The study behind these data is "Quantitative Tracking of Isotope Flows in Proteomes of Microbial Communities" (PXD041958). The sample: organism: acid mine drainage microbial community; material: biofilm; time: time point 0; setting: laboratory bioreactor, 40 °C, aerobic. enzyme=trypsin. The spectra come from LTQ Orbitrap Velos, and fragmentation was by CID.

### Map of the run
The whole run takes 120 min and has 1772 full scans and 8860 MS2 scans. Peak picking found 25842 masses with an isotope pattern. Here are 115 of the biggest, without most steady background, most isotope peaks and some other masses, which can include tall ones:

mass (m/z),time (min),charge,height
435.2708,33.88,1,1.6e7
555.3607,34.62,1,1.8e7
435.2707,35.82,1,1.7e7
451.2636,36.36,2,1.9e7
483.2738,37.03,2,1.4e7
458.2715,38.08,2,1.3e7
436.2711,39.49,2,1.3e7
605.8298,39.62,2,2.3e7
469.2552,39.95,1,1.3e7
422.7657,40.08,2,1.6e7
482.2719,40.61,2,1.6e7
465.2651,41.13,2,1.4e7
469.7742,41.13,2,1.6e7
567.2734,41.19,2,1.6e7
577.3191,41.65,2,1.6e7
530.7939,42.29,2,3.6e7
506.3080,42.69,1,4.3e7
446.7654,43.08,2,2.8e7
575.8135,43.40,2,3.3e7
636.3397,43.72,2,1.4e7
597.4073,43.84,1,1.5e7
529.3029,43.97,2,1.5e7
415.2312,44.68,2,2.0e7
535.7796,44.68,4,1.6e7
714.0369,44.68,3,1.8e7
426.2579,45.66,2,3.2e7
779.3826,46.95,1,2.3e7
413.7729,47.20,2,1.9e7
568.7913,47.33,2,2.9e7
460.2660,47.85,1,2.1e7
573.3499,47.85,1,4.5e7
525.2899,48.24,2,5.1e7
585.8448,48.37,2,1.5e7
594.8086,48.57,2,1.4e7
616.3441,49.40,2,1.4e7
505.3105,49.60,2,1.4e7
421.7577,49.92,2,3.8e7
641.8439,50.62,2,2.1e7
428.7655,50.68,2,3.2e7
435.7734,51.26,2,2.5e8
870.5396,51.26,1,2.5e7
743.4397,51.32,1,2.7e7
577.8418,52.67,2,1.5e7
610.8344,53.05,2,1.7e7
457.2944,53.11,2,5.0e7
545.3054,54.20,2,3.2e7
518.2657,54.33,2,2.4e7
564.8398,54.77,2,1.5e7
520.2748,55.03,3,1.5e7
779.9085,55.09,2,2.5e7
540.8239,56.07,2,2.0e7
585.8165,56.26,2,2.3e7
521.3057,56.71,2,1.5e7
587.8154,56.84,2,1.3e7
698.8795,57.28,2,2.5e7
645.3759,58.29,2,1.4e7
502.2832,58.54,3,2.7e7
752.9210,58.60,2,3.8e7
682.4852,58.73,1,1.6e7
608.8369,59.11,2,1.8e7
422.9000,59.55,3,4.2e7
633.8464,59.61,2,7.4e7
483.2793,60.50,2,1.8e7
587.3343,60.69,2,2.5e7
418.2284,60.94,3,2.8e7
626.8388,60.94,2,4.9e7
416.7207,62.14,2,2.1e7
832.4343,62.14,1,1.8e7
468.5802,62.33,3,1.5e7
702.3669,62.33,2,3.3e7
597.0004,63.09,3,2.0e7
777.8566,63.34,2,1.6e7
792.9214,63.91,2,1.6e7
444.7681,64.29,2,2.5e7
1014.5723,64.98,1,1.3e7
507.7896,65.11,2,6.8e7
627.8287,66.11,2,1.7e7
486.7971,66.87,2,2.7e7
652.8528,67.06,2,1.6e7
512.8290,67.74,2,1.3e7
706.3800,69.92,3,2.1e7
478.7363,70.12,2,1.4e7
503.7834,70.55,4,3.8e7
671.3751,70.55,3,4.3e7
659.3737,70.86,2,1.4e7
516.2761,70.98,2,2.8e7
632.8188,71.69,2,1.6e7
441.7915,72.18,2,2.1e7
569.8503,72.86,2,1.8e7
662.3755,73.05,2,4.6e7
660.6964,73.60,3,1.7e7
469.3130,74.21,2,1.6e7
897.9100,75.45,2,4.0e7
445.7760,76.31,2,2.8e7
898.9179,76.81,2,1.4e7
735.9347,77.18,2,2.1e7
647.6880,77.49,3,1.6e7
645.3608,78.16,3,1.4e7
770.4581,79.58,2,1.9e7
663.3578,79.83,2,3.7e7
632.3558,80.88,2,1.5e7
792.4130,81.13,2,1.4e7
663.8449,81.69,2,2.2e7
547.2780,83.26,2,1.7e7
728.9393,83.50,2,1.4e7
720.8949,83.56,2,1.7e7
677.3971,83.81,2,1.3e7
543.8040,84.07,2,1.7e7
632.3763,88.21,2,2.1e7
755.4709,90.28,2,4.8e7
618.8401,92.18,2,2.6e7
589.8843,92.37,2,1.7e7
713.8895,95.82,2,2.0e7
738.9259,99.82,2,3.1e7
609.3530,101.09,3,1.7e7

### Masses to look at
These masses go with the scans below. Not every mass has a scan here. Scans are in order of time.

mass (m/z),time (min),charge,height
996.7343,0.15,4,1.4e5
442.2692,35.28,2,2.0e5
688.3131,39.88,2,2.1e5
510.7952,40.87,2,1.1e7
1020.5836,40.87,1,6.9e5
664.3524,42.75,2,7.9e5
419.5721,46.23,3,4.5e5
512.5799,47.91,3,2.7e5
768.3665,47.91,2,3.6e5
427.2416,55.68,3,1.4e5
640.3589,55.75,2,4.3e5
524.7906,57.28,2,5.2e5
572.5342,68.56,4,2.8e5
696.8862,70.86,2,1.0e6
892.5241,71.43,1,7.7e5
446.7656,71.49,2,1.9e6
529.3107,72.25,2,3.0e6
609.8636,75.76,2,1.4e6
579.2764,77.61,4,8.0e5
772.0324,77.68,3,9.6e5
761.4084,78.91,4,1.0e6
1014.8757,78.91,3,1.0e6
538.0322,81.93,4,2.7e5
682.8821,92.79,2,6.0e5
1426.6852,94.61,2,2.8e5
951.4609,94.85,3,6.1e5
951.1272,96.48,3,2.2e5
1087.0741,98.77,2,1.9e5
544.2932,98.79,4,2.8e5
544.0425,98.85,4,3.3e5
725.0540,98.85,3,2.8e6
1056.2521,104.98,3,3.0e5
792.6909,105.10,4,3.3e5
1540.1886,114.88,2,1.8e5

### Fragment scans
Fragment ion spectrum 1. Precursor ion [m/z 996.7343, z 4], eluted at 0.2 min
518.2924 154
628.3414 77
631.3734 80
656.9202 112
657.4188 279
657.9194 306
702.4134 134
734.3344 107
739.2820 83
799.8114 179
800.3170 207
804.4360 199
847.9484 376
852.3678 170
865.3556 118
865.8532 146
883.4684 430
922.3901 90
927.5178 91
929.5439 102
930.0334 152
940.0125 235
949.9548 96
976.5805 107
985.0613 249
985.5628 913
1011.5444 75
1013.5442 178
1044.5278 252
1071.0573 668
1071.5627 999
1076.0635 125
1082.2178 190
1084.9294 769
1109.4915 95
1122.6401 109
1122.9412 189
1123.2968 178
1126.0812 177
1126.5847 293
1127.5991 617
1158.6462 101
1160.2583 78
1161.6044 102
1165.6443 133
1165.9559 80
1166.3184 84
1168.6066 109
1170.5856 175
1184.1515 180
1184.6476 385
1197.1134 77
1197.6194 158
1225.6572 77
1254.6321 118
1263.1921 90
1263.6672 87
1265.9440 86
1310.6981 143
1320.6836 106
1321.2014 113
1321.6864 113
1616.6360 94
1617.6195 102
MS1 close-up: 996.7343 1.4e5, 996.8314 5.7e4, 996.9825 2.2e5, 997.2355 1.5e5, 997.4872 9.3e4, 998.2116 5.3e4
Assignments: 1071.56 -> y19(2+) isotope; 1071.06 -> y19(2+); 1127.60 -> y20(2+); 883.47 -> y16(2+); 1184.65 -> y21(2+) isotope; 847.95 -> y15(2+); 1044.53 -> y29(3+); 940.01 -> y17(2+); 804.44 -> y14(2+); 1082.22 -> y30(3+); 1184.15 -> y21(2+); 1013.54 -> y18(2+); 852.37 -> b8; 1320.68 -> y24(2+); 1616.64 -> b16; 1263.19 -> y23(2+); 739.28 -> b7
Proposed sequence: STNGDTYLGGDDFDSALIDFIASSYLQEAGIDLKKDK isolated at M+1 (prob. 0.90)

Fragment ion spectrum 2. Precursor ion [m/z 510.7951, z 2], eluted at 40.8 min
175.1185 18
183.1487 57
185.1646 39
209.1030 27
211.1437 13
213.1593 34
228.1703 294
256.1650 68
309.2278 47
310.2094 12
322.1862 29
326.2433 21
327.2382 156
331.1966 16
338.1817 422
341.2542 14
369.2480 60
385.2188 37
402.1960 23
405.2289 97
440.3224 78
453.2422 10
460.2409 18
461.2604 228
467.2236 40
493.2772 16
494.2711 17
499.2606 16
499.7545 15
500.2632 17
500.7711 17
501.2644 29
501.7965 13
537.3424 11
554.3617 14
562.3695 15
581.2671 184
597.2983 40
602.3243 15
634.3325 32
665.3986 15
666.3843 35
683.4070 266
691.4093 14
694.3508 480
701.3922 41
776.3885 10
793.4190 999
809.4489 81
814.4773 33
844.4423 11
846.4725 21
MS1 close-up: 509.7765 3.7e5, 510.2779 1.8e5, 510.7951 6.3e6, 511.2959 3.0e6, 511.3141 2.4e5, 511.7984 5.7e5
Assignments: 793.42 -> y6; 694.35 -> y5; 338.18 -> y2; 228.17 -> b2; 683.41 -> b6; 461.26 -> y7(2+); 581.27 -> y4; 327.24 -> b3; 440.32 -> b4; 309.23 -> b3-18; 467.22 -> y3; 185.16 -> int. VI-28; 666.38 -> b6-17; 213.16 -> int. VI; 846.47 -> b7; 175.12 -> y1; 665.40 -> b6-18; 554.36 -> b5; 341.25 -> int. KVI; 211.14 -> b2-17; 310.21 -> b3-17; 537.34 -> b5-17; 776.39 -> y6-17
Proposed sequence: VKVINEYR (prob. 0.99)

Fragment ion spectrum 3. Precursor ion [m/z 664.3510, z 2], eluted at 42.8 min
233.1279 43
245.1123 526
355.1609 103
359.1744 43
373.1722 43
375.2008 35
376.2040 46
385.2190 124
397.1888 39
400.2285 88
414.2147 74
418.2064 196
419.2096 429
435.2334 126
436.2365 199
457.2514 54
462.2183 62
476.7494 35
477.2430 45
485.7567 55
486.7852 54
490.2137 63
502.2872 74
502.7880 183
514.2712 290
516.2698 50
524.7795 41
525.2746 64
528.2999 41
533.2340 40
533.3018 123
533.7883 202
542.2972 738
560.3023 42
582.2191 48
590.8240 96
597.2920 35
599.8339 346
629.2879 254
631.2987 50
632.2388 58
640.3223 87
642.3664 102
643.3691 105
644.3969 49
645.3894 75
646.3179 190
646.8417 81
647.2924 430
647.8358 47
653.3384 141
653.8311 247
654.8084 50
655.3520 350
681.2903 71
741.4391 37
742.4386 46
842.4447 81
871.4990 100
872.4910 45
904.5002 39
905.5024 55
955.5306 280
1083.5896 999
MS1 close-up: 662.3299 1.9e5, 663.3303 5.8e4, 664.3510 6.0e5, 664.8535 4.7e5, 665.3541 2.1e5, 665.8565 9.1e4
Assignments: 1083.59 -> b10; 542.30 -> b10(2+); 245.11 -> y2; 955.53 -> b9; 533.79 -> b10-17(2+); 355.16 -> y3-18; 590.82 -> b11(2+); 400.23 -> b3; 842.44 -> b8; 457.25 -> b4; 373.17 -> y3; 597.29 -> y5-17
Proposed sequence: RKDGSLGQIQPE (prob. 0.99)

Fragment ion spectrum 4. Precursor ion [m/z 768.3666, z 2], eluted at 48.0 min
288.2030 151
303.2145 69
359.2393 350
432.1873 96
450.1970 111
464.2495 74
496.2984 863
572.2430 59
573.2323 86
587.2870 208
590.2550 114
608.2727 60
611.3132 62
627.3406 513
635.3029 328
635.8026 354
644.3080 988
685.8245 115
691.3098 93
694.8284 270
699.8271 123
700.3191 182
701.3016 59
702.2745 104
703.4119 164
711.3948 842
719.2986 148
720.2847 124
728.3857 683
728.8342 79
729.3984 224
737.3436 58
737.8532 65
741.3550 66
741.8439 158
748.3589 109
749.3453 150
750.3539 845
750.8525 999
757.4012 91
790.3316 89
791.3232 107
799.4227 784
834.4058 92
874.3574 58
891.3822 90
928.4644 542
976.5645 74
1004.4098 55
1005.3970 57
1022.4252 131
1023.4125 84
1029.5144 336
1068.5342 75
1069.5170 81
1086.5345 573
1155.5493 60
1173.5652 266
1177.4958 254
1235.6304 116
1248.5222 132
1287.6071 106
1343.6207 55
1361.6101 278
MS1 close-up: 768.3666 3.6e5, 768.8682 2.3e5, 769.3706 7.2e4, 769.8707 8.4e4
Assignments: 644.31 -> y12(2+); 496.30 -> y4; 799.42 -> y7; 728.39 -> y6; 1086.53 -> y10; 928.46 -> y8; 627.34 -> y5; 635.80 -> y12-18(2+) isotope; 359.24 -> y3; 1029.51 -> y9; 635.30 -> y12-18(2+); 1361.61 -> b13; 694.83 -> y13(2+); 1173.57 -> y11; 1177.50 -> b11; 587.29 -> y11(2+); 288.20 -> y2; 719.30 -> b7-18; 1248.52 -> b12; 1022.43 -> b10-18; 720.28 -> b7-17; 685.82 -> y13-18(2+); 590.26 -> b6-18; 450.20 -> b4; 791.32 -> b8-17; 1287.61 -> y12; 432.19 -> b4-18; 891.38 -> b9-18; 790.33 -> b8-18; 1023.41 -> b10-17; 1069.52 -> y10-17; 1155.55 -> y11-18
Proposed sequence: FTNSGTEATMHAIR (prob. 0.99)

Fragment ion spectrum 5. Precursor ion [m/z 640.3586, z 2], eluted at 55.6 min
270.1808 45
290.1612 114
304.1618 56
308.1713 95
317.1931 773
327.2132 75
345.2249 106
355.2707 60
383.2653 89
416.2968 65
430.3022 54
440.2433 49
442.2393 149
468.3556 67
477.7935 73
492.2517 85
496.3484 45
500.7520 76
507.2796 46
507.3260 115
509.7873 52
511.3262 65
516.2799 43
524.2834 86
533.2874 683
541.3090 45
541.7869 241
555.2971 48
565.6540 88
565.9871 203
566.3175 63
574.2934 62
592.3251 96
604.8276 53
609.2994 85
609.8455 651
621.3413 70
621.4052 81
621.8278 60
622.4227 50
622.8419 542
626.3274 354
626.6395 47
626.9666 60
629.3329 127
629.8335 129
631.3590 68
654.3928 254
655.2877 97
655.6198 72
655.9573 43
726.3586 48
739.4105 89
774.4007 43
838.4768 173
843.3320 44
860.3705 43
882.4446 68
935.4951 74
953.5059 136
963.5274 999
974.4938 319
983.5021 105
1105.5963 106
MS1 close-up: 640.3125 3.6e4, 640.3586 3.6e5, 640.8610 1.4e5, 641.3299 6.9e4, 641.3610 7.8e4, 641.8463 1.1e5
Assignments: 963.53 -> b9; 317.19 -> y3; 626.33 -> y6; 654.39 -> b6; 838.48 -> y8; 442.24 -> b4; 953.51 -> y9; 1105.60 -> b11; 739.41 -> y7; 524.28 -> b5-17; 609.30 -> y6-17; 327.21 -> b3; 935.50 -> y9-18; 631.36 -> precursor-18(2+); 541.31 -> b5
Proposed sequence: GIRDVLPPDAAR (prob. 0.99)

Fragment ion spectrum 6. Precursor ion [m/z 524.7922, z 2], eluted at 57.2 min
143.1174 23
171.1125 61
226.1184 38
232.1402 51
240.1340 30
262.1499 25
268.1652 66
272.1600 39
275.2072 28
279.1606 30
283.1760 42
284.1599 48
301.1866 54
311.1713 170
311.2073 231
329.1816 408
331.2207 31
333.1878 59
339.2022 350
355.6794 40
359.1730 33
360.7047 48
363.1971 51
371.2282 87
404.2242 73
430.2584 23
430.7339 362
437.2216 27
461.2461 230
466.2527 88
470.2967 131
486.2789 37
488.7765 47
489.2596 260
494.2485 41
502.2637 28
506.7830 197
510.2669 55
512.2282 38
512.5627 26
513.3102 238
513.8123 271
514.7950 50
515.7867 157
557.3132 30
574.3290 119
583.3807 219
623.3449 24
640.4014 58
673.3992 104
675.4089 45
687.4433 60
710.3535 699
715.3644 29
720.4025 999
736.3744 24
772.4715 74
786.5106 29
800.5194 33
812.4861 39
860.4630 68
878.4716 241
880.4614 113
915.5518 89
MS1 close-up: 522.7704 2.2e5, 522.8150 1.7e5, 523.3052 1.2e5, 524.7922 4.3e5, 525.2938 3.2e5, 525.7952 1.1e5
Assignments: 720.40 -> y6; 329.18 -> b4; 430.73 -> y8-18(2+); 878.47 -> y8; 311.17 -> b4-18; 515.79 -> precursor-18(2+); 466.25 -> y9-18(2+); 860.46 -> y8-18; 171.11 -> b2; 510.27 -> y4; 301.19 -> a4; 363.20 -> y3; 360.70 -> y6(2+); 262.15 -> y2; 623.34 -> y5; 143.12 -> a2
Proposed sequence: VAGTPLFTSR (prob. 0.99)

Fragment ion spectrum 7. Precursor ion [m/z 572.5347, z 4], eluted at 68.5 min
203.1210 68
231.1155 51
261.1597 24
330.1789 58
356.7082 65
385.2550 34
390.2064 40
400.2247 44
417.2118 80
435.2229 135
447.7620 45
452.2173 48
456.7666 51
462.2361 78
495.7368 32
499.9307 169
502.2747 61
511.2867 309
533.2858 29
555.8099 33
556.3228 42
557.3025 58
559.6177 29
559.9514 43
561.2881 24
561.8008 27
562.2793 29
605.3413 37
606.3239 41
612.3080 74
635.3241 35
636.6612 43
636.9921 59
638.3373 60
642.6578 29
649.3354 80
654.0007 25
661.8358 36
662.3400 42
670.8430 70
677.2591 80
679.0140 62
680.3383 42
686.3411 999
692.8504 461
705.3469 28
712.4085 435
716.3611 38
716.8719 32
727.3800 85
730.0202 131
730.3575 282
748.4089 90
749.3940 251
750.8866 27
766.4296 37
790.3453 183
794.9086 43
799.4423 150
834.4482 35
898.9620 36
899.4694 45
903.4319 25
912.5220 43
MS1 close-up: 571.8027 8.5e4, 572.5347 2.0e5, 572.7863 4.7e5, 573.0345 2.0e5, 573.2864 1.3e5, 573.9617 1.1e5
Assignments: 686.34 -> y18(3+); 692.85 -> y12(2+); 730.36 -> y19(3+) isotope; 749.39 -> y13(2+); 790.35 -> b7; 499.93 -> y13(3+); 730.02 -> y19(3+); 649.34 -> y11(2+); 677.26 -> b6; 462.24 -> y12(3+); 203.12 -> a2; 231.12 -> b2; 899.47 -> y16(2+) isotope; 898.96 -> y16(2+); 834.45 -> y15(2+); 642.66 -> y17(3+); 903.43 -> b8
Proposed sequence: VMMEEGLISSYEVKETEGKK (prob. 0.90)

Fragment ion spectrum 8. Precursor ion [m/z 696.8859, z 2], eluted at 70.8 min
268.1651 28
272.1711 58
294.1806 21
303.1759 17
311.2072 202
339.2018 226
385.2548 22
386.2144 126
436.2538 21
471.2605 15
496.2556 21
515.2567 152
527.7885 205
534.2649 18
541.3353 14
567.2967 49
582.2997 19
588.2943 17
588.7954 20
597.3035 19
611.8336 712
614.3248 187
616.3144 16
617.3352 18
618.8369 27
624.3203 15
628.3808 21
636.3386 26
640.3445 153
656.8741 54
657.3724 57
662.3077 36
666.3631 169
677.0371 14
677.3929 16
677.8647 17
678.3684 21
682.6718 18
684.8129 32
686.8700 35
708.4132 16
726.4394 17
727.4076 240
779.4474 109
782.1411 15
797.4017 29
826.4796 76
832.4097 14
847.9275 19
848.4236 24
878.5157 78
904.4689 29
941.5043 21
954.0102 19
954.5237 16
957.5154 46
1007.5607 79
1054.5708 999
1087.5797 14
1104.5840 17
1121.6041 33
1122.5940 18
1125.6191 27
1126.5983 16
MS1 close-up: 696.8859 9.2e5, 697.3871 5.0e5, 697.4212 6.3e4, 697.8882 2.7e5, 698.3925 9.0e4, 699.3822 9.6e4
Assignments: 1054.57 -> y9; 611.83 -> y11(2+); 727.41 -> y6; 339.20 -> b4; 527.79 -> y9(2+); 311.21 -> a4; 614.32 -> y5; 666.36 -> b7; 640.34 -> y12(2+); 515.26 -> y4; 386.21 -> y3; 779.45 -> b8; 1007.56 -> b10; 878.52 -> b9; 826.48 -> y7; 272.17 -> y2; 567.30 -> b6; 957.52 -> y8; 1121.60 -> b11; 268.17 -> b3; 496.26 -> int. PAPMV; 436.25 -> b5; 597.30 -> y5-17; 1104.58 -> b11-17
Proposed sequence: LGPAPMVLVENPR (prob. 0.99)

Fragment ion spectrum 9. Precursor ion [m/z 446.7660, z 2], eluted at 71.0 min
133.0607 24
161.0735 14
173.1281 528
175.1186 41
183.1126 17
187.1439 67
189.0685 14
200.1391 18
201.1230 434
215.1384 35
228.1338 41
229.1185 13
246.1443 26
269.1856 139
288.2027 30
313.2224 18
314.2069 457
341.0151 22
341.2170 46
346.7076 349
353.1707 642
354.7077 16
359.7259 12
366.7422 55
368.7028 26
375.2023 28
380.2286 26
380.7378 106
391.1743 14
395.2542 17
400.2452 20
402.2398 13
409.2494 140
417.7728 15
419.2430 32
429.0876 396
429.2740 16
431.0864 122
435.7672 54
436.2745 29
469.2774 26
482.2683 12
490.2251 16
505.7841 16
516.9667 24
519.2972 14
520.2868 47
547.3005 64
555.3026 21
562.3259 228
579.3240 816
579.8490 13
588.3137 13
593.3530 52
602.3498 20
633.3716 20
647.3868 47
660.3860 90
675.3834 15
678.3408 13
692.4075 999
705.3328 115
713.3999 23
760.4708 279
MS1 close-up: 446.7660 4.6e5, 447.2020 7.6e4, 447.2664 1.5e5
Assignments: 692.41 -> y7; 579.32 -> y6; 173.13 -> a2; 314.21 -> b3; 201.12 -> b2; 346.71 -> y7(2+); 760.47 -> b7; 409.25 -> b8(2+); 380.74 -> b7(2+); 647.39 -> b6; 228.13 -> y3-18; 246.14 -> y3; 133.06 -> y2; 400.25 -> b8-18(2+); 183.11 -> b2-18; 482.27 -> y5
Proposed sequence: SLLPHVIGG (prob. 0.99)

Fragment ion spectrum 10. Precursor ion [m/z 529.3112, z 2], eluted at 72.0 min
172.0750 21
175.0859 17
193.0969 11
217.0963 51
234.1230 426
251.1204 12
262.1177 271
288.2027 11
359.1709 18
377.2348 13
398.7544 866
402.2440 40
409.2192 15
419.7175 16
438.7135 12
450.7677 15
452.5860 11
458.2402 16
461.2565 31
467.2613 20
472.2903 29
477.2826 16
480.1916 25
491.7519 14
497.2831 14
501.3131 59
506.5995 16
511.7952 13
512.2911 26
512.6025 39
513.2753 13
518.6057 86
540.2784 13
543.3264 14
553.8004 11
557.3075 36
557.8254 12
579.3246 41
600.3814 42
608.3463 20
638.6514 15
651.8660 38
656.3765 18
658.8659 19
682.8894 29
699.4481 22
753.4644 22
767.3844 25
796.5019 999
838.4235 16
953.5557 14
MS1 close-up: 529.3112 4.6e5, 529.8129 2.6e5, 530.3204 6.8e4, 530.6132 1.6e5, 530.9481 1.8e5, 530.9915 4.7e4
Assignments: 796.50 -> y7; 398.75 -> y7(2+); 234.12 -> a2; 262.12 -> b2; 501.31 -> y4; 600.38 -> y5; 402.24 -> y3; 557.31 -> b5; 472.29 -> y8(2+); 699.45 -> y6; 656.38 -> b6; 359.17 -> b3; 458.24 -> b4; 540.28 -> b5-17; 288.20 -> y2
Proposed sequence: NFPVVVNIR (prob. 0.99)

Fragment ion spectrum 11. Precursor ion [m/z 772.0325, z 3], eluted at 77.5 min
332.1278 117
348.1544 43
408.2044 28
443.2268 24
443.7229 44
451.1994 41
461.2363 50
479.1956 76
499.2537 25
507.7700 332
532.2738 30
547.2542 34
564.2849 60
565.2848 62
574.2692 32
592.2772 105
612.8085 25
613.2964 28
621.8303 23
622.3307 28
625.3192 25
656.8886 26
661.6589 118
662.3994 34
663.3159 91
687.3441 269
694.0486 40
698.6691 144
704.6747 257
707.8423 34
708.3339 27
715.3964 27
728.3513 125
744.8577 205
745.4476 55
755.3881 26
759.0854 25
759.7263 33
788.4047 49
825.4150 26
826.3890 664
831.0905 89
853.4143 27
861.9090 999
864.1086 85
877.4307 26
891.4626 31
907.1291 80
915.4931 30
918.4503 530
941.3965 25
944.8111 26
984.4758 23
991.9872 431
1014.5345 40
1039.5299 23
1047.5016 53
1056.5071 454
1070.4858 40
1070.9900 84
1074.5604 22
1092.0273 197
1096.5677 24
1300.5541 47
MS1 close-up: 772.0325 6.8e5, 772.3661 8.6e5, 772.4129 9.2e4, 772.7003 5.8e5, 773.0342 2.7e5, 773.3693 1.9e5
Assignments: 861.91 -> y14(2+); 826.39 -> b7; 918.45 -> y15(2+); 1056.51 -> y17(2+); 991.99 -> y16(2+); 507.77 -> y8(2+); 687.34 -> y11(2+); 704.67 -> y17(3+); 744.86 -> y12(2+); 1092.03 -> y18(2+); 728.35 -> y18(3+); 661.66 -> y16(3+); 332.13 -> b3; 592.28 -> b5; 663.32 -> b6; 1070.99 -> b18(2+) isotope; 479.20 -> b4; 565.28 -> y9(2+); 564.28 -> a5; 1047.50 -> y17-18(2+); 461.24 -> int. AEFL; 1300.55 -> b11; 443.72 -> y7(2+); 348.15 -> int. AEF; 451.20 -> a4; 1014.53 -> y8; 1070.49 -> b18(2+); 574.27 -> b5-18; 622.33 -> y10(2+) isotope; 408.20 -> y6(2+); 941.40 -> b8; 499.25 -> y8-17(2+); 621.83 -> y10(2+)
Proposed sequence: MAEFLAYDMIDKAPEERER (prob. 0.99)

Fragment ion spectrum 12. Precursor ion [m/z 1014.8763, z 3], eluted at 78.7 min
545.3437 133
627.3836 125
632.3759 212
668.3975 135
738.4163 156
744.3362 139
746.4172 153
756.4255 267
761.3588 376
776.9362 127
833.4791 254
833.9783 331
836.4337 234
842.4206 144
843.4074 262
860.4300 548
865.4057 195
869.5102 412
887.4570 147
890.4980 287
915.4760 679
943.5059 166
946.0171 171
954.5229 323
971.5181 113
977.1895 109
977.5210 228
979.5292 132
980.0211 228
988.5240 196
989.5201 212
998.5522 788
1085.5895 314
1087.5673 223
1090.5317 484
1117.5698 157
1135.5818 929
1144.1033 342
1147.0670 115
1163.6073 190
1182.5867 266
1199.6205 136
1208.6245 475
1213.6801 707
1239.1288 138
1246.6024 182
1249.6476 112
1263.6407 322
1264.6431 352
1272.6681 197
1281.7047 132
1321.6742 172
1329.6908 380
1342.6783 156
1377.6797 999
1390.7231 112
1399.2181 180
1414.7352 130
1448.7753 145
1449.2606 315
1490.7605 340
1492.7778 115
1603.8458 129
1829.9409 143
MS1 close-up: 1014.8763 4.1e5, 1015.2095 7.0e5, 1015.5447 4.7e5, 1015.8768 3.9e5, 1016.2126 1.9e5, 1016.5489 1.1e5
Assignments: 1377.68 -> y11; 1135.58 -> y9; 998.55 -> b9; 1213.68 -> b11; 915.48 -> y15(2+); 1208.62 -> y20(2+); 869.51 -> b8; 1329.69 -> y22(2+); 761.36 -> int. PYNSWL; 1264.64 -> y10 isotope; 1144.10 -> y19(2+); 1490.76 -> y12; 833.98 -> b15(2+) isotope; 954.52 -> b17(2+); 1263.64 -> y10; 1085.59 -> b10; 890.50 -> b16(2+); 756.43 -> b7; 833.48 -> b15(2+); 1087.57 -> y18(2+); 989.52 -> y8-17; 632.38 -> y5; 1272.67 -> y21(2+); 988.52 -> y8-18; 1246.60 -> y10-17; 1399.22 -> b24(2+); 946.02 -> b17-17(2+); 943.51 -> y24(3+); 1117.57 -> y9-18; 738.42 -> b7-18; 1342.68 -> b23(2+); 746.42 -> y6; 1448.78 -> b25(2+); 1829.94 -> y15; 1199.62 -> y20-18(2+); 545.34 -> y4; 979.53 -> y16(2+); 1414.74 -> y24(2+); 1603.85 -> y13; 776.94 -> b14(2+); 627.38 -> b6; 1249.65 -> b22(2+); 1390.72 -> b24-17(2+)
Proposed sequence: ITAVNKELESKPELINQEPYNSWLVK (prob. 0.99)

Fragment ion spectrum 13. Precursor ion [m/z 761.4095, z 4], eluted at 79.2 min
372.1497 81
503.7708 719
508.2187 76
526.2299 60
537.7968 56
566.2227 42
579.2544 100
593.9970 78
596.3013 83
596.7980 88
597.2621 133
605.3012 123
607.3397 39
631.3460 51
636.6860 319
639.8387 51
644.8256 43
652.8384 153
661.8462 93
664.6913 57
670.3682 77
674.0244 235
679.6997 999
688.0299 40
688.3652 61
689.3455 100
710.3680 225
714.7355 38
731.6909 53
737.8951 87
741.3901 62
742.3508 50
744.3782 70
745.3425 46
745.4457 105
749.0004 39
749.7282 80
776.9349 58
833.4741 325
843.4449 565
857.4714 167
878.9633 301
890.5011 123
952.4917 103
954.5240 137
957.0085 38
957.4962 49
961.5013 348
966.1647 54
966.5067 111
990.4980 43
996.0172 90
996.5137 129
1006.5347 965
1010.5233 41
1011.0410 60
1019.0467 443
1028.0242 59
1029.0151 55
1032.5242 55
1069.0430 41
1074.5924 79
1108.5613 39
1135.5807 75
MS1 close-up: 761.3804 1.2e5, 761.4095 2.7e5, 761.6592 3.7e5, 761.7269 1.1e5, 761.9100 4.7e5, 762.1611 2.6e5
The same neutral mass as scan 12, in a different charge state. The peaks in common include scan 12's b14(2+), b15(2+), b16(2+), b17(2+) and y9.
Assignments: 679.70 -> b18(3+); 1006.53 -> y8; 503.77 -> y8(2+); 1019.05 -> b18(2+); 833.47 -> b15(2+); 636.69 -> b17(3+); 954.52 -> b17(2+); 890.50 -> b16(2+); 966.51 -> b25(3+) isotope; 689.35 -> y11(2+); 372.15 -> int. NQE; 594.00 -> b16(3+); 1135.58 -> y9; 776.93 -> b14(2+); 966.16 -> b25(3+); 1010.52 -> b18-17(2+); 607.34 -> b11(2+)
Proposed sequence: ITAVNKELESKPELINQEPYNSWLVK (prob. 0.90)

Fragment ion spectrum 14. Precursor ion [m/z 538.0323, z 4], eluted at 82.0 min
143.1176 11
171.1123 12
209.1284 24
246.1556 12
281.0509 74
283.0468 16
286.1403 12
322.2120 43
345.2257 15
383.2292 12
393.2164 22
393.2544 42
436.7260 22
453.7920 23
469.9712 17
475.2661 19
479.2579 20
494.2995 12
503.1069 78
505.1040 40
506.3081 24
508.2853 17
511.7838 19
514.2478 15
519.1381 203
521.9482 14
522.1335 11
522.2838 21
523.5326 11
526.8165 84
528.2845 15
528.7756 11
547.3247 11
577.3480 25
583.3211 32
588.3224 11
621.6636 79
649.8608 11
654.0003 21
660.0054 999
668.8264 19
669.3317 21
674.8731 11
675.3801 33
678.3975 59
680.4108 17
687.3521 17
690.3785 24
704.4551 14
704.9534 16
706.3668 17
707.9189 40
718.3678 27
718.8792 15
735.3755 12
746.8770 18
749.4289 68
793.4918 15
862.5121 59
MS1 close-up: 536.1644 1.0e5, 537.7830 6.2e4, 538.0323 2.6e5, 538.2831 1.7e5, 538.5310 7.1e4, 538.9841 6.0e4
Assignments: 660.01 -> y17(3+); 621.66 -> y16(3+); 678.40 -> y6; 583.32 -> y15(3+); 522.28 -> y13(3+) isotope; 479.26 -> y12(3+); 511.78 -> y9(2+); 508.29 -> y4; 514.25 -> b5; 345.23 -> y3; 521.95 -> y13(3+); 171.11 -> b2; 286.14 -> b3; 649.86 -> y11(2+); 143.12 -> a2
Proposed sequence: GIDDLAQHYLSKEGIYAVR isolated at M+1 (prob. 0.99)

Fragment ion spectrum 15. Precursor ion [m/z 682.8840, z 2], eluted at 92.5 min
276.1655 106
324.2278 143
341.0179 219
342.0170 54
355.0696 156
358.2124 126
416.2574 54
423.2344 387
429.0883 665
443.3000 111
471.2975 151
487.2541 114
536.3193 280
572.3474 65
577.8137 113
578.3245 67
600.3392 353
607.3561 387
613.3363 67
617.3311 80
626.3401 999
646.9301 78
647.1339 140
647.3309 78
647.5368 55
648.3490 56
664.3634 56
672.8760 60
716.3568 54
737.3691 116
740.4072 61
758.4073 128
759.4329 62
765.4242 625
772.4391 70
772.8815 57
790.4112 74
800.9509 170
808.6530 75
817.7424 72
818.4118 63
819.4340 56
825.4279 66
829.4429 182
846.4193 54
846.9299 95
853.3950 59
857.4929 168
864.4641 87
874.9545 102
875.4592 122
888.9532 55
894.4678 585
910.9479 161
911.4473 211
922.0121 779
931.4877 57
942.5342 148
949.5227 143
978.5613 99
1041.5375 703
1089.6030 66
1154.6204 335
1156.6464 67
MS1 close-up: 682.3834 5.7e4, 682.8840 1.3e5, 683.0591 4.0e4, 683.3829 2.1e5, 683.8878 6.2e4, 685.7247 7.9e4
Assignments: 626.34 -> y11(2+); 1041.54 -> y9; 765.42 -> y7; 894.47 -> y8; 423.23 -> y3; 607.36 -> y5; 600.34 -> b5; 1154.62 -> y10; 536.32 -> y4; 829.44 -> b8; 471.30 -> b4; 942.53 -> b9; 324.23 -> b3; 758.41 -> b7; 358.21 -> int. PIF; 487.25 -> int. PIFE; 577.81 -> y10(2+); 443.30 -> a4; 276.17 -> y2; 617.33 -> y11-18(2+); 1089.60 -> b10; 572.35 -> a5
Proposed sequence: LPIFESAALFTR (prob. 0.99)

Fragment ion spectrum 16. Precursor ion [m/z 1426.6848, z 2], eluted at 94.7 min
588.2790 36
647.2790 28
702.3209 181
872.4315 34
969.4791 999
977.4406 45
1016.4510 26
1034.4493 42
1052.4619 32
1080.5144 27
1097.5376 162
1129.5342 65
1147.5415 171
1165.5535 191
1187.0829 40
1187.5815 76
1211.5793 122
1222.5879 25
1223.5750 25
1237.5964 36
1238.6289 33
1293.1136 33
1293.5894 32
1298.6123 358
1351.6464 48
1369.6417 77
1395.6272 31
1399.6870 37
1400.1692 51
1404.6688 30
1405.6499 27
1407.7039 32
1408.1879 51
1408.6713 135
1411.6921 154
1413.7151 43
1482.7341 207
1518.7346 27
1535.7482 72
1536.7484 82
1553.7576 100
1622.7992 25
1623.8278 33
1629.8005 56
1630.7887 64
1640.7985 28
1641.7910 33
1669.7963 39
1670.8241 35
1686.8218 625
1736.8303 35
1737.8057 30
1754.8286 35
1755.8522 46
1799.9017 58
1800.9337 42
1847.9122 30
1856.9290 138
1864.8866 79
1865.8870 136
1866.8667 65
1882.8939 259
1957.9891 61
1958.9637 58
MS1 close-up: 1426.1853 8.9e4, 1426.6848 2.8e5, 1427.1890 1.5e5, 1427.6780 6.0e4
Assignments: 969.48 -> y8; 1686.82 -> y15; 1298.61 -> y11; 1882.89 -> b17; 1482.73 -> y13; 1165.55 -> b10; 702.32 -> y5; 1147.54 -> b10-18; 1097.54 -> y9; 1411.69 -> y12; 1856.93 -> y17; 1865.89 -> b17-18 isotope; 1211.58 -> y10; 1553.76 -> b14; 1536.75 -> b14-17; 1864.89 -> b17-18; 1369.64 -> b12; 1187.58 -> y21(2+) isotope; 1535.75 -> b14-18; 1957.99 -> y18; 1799.90 -> y16; 1629.80 -> y14; 977.44 -> b8-18; 1034.45 -> b9-18; 1187.08 -> y21(2+); 1669.80 -> y15-17; 588.28 -> y4; 1736.83 -> b16-18; 1754.83 -> b16; 872.43 -> y7; 1293.11 -> y23-18(2+); 1641.79 -> b15 isotope; 1052.46 -> b9; 1737.81 -> b16-17; 1640.80 -> b15; 647.28 -> b5-18; 1080.51 -> y9-17; 1622.80 -> b15-18
Proposed sequence: TFETWQTTGIGFALSNQPGINYYSR isolated at M+1 (prob. 0.99)

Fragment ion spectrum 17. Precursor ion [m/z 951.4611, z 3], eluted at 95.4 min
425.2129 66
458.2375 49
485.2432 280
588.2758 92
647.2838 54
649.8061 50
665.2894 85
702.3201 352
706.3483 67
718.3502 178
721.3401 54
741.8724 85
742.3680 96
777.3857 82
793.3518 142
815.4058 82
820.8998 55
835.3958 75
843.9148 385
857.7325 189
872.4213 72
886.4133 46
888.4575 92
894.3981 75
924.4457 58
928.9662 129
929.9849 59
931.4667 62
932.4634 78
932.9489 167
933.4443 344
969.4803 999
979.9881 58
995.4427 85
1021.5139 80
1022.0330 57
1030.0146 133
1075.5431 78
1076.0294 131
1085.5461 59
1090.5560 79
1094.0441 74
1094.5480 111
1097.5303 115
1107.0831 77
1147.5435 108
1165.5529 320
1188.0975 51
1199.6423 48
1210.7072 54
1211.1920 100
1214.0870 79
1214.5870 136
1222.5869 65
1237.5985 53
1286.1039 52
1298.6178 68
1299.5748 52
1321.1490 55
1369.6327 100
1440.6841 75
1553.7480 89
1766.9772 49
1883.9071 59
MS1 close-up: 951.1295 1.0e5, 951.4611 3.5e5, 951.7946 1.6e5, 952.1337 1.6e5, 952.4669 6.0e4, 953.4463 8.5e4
Assignments: 969.48 -> y8; 843.91 -> y15(2+); 702.32 -> y5; 1165.55 -> b10; 485.24 -> y8(2+); 793.35 -> b6; 1030.01 -> y19(2+); 928.97 -> y17(2+); 1097.53 -> y9; 1094.55 -> y20(2+) isotope; 1147.54 -> b10-18; 1369.63 -> b12; 742.37 -> y13(2+) isotope; 588.28 -> y4; 1553.75 -> b14; 995.44 -> b8; 741.87 -> y13(2+); 665.29 -> b5; 815.41 -> y6; 1021.51 -> y19-17(2+); 1440.68 -> b13; 835.40 -> y15-17(2+); 894.40 -> b7; 1094.04 -> y20(2+); 872.42 -> y7; 1298.62 -> y11; 706.35 -> y12(2+); 425.21 -> y3; 1222.59 -> b11; 1085.55 -> y20-17(2+); 647.28 -> b5-18; 1237.60 -> y22(2+); 649.81 -> y11(2+)
Proposed sequence: TFETWQTTGIGFALSNQPGINYYSR isolated at M+1 (prob. 0.99)

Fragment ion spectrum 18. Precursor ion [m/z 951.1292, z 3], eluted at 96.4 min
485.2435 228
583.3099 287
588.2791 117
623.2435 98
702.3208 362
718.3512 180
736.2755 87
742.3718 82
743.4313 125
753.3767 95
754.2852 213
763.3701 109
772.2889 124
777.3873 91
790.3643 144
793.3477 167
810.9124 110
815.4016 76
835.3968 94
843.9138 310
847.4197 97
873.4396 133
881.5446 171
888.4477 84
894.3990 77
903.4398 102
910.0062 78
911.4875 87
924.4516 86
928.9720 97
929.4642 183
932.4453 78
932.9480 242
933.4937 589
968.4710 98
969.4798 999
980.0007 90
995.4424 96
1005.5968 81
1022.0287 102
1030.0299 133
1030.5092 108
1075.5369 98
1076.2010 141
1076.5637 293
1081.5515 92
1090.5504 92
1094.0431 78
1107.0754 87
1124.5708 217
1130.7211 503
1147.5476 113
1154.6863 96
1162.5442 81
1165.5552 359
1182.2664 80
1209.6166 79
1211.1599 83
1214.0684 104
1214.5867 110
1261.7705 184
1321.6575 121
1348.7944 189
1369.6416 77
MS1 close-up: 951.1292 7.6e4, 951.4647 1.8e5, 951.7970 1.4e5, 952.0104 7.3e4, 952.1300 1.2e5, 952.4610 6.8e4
Assignments: 969.48 -> y8; 702.32 -> y5; 1165.56 -> b10; 843.91 -> y15(2+); 485.24 -> y8(2+); 793.35 -> b6; 1030.03 -> y19(2+); 588.28 -> y4; 1147.55 -> b10-18; 928.97 -> y17(2+); 995.44 -> b8; 835.40 -> y15-17(2+); 1094.04 -> y20(2+); 894.40 -> b7; 1369.64 -> b12; 815.40 -> y6
Proposed sequence: TFETWQTTGIGFALSNQPGINYYSR (prob. 0.90)

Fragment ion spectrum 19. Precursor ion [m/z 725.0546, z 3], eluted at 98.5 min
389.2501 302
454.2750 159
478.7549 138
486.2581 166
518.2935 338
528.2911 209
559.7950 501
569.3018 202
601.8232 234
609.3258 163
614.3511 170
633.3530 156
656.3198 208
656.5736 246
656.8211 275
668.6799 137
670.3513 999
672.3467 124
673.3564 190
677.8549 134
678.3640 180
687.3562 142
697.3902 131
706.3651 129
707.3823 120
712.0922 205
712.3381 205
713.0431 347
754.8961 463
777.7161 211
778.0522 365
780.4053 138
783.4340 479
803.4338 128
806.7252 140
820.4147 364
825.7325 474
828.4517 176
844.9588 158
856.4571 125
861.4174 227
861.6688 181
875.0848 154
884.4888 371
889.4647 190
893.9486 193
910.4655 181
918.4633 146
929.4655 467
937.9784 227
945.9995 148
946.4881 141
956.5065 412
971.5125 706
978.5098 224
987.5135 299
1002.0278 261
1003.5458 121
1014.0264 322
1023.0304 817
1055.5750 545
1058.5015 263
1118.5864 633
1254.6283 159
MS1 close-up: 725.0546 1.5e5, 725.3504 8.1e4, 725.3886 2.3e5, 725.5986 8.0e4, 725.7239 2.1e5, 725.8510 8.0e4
Assignments: 670.35 -> y6; 1023.03 -> y19(2+); 971.51 -> y9; 1118.59 -> y10; 1055.58 -> b10; 559.80 -> y10(2+); 783.43 -> y7; 929.47 -> y17-17(2+); 956.51 -> b9; 884.49 -> y8; 1014.03 -> b19(2+); 987.51 -> y18(2+); 601.82 -> b11(2+); 937.98 -> y17(2+); 978.51 -> b18(2+); 528.29 -> b10(2+); 569.30 -> y5; 673.36 -> y12(2+); 828.45 -> b8; 614.35 -> b6; 486.26 -> y9(2+); 609.33 -> y11(2+); 454.28 -> y4; 687.36 -> b13-17(2+); 780.41 -> y14(2+); 478.75 -> b9(2+)
Proposed sequence: KAVSEVVDQVFSTITDHVAK (prob. 0.99)

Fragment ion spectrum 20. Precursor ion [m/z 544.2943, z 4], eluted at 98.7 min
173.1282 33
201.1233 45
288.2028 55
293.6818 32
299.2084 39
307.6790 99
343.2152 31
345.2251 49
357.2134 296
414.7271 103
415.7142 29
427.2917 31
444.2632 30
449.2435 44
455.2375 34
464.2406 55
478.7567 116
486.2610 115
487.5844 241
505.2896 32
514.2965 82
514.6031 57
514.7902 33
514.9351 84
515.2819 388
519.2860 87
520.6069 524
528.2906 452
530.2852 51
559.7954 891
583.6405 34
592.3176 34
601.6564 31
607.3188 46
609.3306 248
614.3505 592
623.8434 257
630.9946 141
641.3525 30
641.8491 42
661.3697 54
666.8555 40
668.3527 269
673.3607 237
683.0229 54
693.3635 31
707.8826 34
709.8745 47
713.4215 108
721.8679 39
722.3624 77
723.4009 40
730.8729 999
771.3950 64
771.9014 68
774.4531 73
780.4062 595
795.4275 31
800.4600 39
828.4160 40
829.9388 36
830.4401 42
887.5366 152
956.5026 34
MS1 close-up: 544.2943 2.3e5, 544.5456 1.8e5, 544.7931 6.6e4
Assignments: 730.87 -> y13(2+); 559.80 -> y10(2+); 780.41 -> y14(2+); 614.35 -> b6; 520.61 -> y14(3+); 528.29 -> b10(2+); 515.28 -> b5; 357.21 -> b7(2+); 609.33 -> y11(2+); 487.58 -> y13(3+); 673.36 -> y12(2+); 478.76 -> b9(2+); 486.26 -> y9(2+); 713.42 -> b7; 414.73 -> b8(2+); 307.68 -> b6(2+); 519.29 -> b10-18(2+); 722.36 -> y13-17(2+); 771.90 -> y14-17(2+); 771.40 -> y14-18(2+); 201.12 -> y2-17; 449.24 -> y12(3+); 830.44 -> y15(2+) isotope; 721.87 -> y13-18(2+); 299.21 -> b3; 829.94 -> y15(2+); 956.50 -> b9
Proposed sequence: KAVSEVVDQVFSTITDHVAK isolated at M+1 (prob. 0.90)

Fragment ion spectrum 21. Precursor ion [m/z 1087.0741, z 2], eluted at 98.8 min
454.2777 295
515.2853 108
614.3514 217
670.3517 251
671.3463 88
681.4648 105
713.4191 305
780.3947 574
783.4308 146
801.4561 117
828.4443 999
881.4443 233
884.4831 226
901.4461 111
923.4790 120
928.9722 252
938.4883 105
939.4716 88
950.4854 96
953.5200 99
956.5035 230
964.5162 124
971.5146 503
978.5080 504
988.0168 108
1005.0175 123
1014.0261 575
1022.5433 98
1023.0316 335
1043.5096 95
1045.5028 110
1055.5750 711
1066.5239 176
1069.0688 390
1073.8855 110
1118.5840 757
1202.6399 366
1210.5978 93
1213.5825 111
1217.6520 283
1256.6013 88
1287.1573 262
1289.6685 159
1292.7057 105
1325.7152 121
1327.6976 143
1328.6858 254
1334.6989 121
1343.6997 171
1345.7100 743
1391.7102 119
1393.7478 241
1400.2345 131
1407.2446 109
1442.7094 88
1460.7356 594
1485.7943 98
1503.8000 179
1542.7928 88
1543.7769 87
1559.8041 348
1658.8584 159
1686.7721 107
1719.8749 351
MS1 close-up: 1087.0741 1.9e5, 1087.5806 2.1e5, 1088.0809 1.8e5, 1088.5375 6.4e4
The same neutral mass as scan 19, in a different charge state and at about the same time. Shared peaks include scan 19's b19(2+), y4, y6, y7, y8, y9, y10 and y19(2+).
Assignments: 828.44 -> b8; 1118.58 -> y10; 1345.71 -> y12; 1055.58 -> b10; 1460.74 -> y13; 1014.03 -> b19(2+); 978.51 -> b18(2+); 971.51 -> y9; 1202.64 -> b11; 1719.87 -> b16; 1559.80 -> y14; 1023.03 -> y19(2+); 713.42 -> b7; 454.28 -> y4; 1217.65 -> y11; 1328.69 -> y12-17; 928.97 -> b17(2+); 670.35 -> y6; 956.50 -> b9; 884.48 -> y8; 614.35 -> b6; 1503.80 -> b14; 1289.67 -> b12; 783.43 -> y7; 1327.70 -> y12-18; 1005.02 -> b19-18(2+); 515.29 -> b5; 938.49 -> b9-18; 1485.79 -> b14-18; 939.47 -> b9-17
Proposed sequence: KAVSEVVDQVFSTITDHVAK (prob. 0.99)

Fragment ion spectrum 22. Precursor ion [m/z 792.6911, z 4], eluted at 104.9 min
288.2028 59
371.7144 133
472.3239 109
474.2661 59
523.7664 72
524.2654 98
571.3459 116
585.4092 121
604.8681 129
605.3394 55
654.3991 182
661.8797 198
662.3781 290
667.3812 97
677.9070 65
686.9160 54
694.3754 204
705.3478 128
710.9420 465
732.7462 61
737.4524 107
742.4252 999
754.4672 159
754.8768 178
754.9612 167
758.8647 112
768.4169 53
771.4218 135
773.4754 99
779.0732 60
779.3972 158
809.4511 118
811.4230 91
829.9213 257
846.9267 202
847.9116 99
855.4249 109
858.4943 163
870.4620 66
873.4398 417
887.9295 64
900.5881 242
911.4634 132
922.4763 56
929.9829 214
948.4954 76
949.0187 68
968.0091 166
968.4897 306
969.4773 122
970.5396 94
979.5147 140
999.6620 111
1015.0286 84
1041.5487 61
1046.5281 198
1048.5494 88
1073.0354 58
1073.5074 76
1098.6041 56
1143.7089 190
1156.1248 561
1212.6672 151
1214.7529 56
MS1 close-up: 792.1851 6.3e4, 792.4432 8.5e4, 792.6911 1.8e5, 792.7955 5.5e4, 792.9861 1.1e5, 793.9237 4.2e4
Assignments: 742.43 -> y6; 1156.12 -> b23(2+); 710.94 -> b14(2+); 873.44 -> y16(2+); 829.92 -> y15(2+); 929.98 -> y17(2+); 654.40 -> b13(2+); 754.47 -> b15(2+); 779.40 -> y14(2+); 1212.67 -> b24(2+); 979.51 -> y18(2+); 371.71 -> y6(2+); 604.87 -> b12(2+); 571.35 -> b5; 970.54 -> y8; 1015.03 -> y19(2+); 732.75 -> b22(3+); 1098.60 -> b22(2+)
Proposed sequence: SIQ[Deamidated]LKPVGTVLAVLSTDEGSAKDIPAWIQK isolated at M+2 (prob. 0.90)

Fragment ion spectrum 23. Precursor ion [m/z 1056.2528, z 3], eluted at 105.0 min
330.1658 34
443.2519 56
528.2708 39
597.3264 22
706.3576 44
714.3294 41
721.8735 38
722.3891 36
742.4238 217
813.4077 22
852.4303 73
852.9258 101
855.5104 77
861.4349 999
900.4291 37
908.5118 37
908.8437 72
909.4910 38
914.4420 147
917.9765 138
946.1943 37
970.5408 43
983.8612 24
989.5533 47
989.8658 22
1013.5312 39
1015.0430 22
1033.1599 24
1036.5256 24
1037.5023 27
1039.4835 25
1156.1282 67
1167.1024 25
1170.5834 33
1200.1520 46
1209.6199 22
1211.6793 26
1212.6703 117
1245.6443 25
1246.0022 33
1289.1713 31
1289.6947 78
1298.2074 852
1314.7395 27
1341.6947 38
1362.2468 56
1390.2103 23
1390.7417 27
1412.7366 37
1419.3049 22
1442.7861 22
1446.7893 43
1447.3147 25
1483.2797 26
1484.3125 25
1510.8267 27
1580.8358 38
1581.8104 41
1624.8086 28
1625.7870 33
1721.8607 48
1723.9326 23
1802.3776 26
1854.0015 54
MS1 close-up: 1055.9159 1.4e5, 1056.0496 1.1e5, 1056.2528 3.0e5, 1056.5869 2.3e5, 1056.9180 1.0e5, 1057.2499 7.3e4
Assignments: 1298.21 -> y25(2+); 742.42 -> y6; 1212.67 -> b24(2+); 1289.69 -> y25-17(2+); 855.51 -> y7; 1156.13 -> b23(2+); 443.25 -> b4; 1362.25 -> y26(2+); 1200.15 -> y23(2+); 970.54 -> y8; 908.51 -> b9-17; 330.17 -> b3; 1442.79 -> y13; 1015.04 -> y19(2+)
Proposed sequence: SIQ[Deamidated]LKPVGTVLAVLSTDEGSAKDIPAWIQK isolated at M+1 (prob. 0.85)

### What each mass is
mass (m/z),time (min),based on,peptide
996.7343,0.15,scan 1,STNGDTYLGGDDFDSALIDFIASSYLQEAGIDLKKDK isolated at M+1
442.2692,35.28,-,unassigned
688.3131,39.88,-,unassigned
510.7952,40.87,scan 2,VKVINEYR
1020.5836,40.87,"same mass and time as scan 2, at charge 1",VKVINEYR
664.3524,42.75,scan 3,RKDGSLGQIQPE
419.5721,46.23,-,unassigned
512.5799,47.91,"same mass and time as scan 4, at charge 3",FTNSGTEATMHAIR
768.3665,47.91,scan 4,FTNSGTEATMHAIR
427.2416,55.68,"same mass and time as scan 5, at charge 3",GIRDVLPPDAAR
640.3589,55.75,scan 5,GIRDVLPPDAAR
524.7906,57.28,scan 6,VAGTPLFTSR
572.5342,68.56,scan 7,VMMEEGLISSYEVKETEGKK
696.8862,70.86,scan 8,LGPAPMVLVENPR
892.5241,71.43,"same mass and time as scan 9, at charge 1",SLLPHVIGG
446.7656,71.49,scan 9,SLLPHVIGG
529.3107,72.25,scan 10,NFPVVVNIR
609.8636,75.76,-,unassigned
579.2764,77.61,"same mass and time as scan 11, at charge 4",MAEFLAYDMIDKAPEERER
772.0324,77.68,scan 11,MAEFLAYDMIDKAPEERER
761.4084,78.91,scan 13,ITAVNKELESKPELINQEPYNSWLVK
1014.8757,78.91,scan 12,ITAVNKELESKPELINQEPYNSWLVK
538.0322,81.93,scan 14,GIDDLAQHYLSKEGIYAVR isolated at M+1
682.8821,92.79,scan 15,LPIFESAALFTR
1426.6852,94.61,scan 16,TFETWQTTGIGFALSNQPGINYYSR isolated at M+1
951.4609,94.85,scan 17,TFETWQTTGIGFALSNQPGINYYSR isolated at M+1
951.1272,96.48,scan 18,TFETWQTTGIGFALSNQPGINYYSR
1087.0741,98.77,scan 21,KAVSEVVDQVFSTITDHVAK
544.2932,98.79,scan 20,KAVSEVVDQVFSTITDHVAK isolated at M+1
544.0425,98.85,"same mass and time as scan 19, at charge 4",KAVSEVVDQVFSTITDHVAK
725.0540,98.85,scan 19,KAVSEVVDQVFSTITDHVAK
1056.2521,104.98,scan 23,SIQ[Deamidated]LKPVGTVLAVLSTDEGSAKDIPAWIQK isolated at M+1
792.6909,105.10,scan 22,SIQ[Deamidated]LKPVGTVLAVLSTDEGSAKDIPAWIQK isolated at M+2
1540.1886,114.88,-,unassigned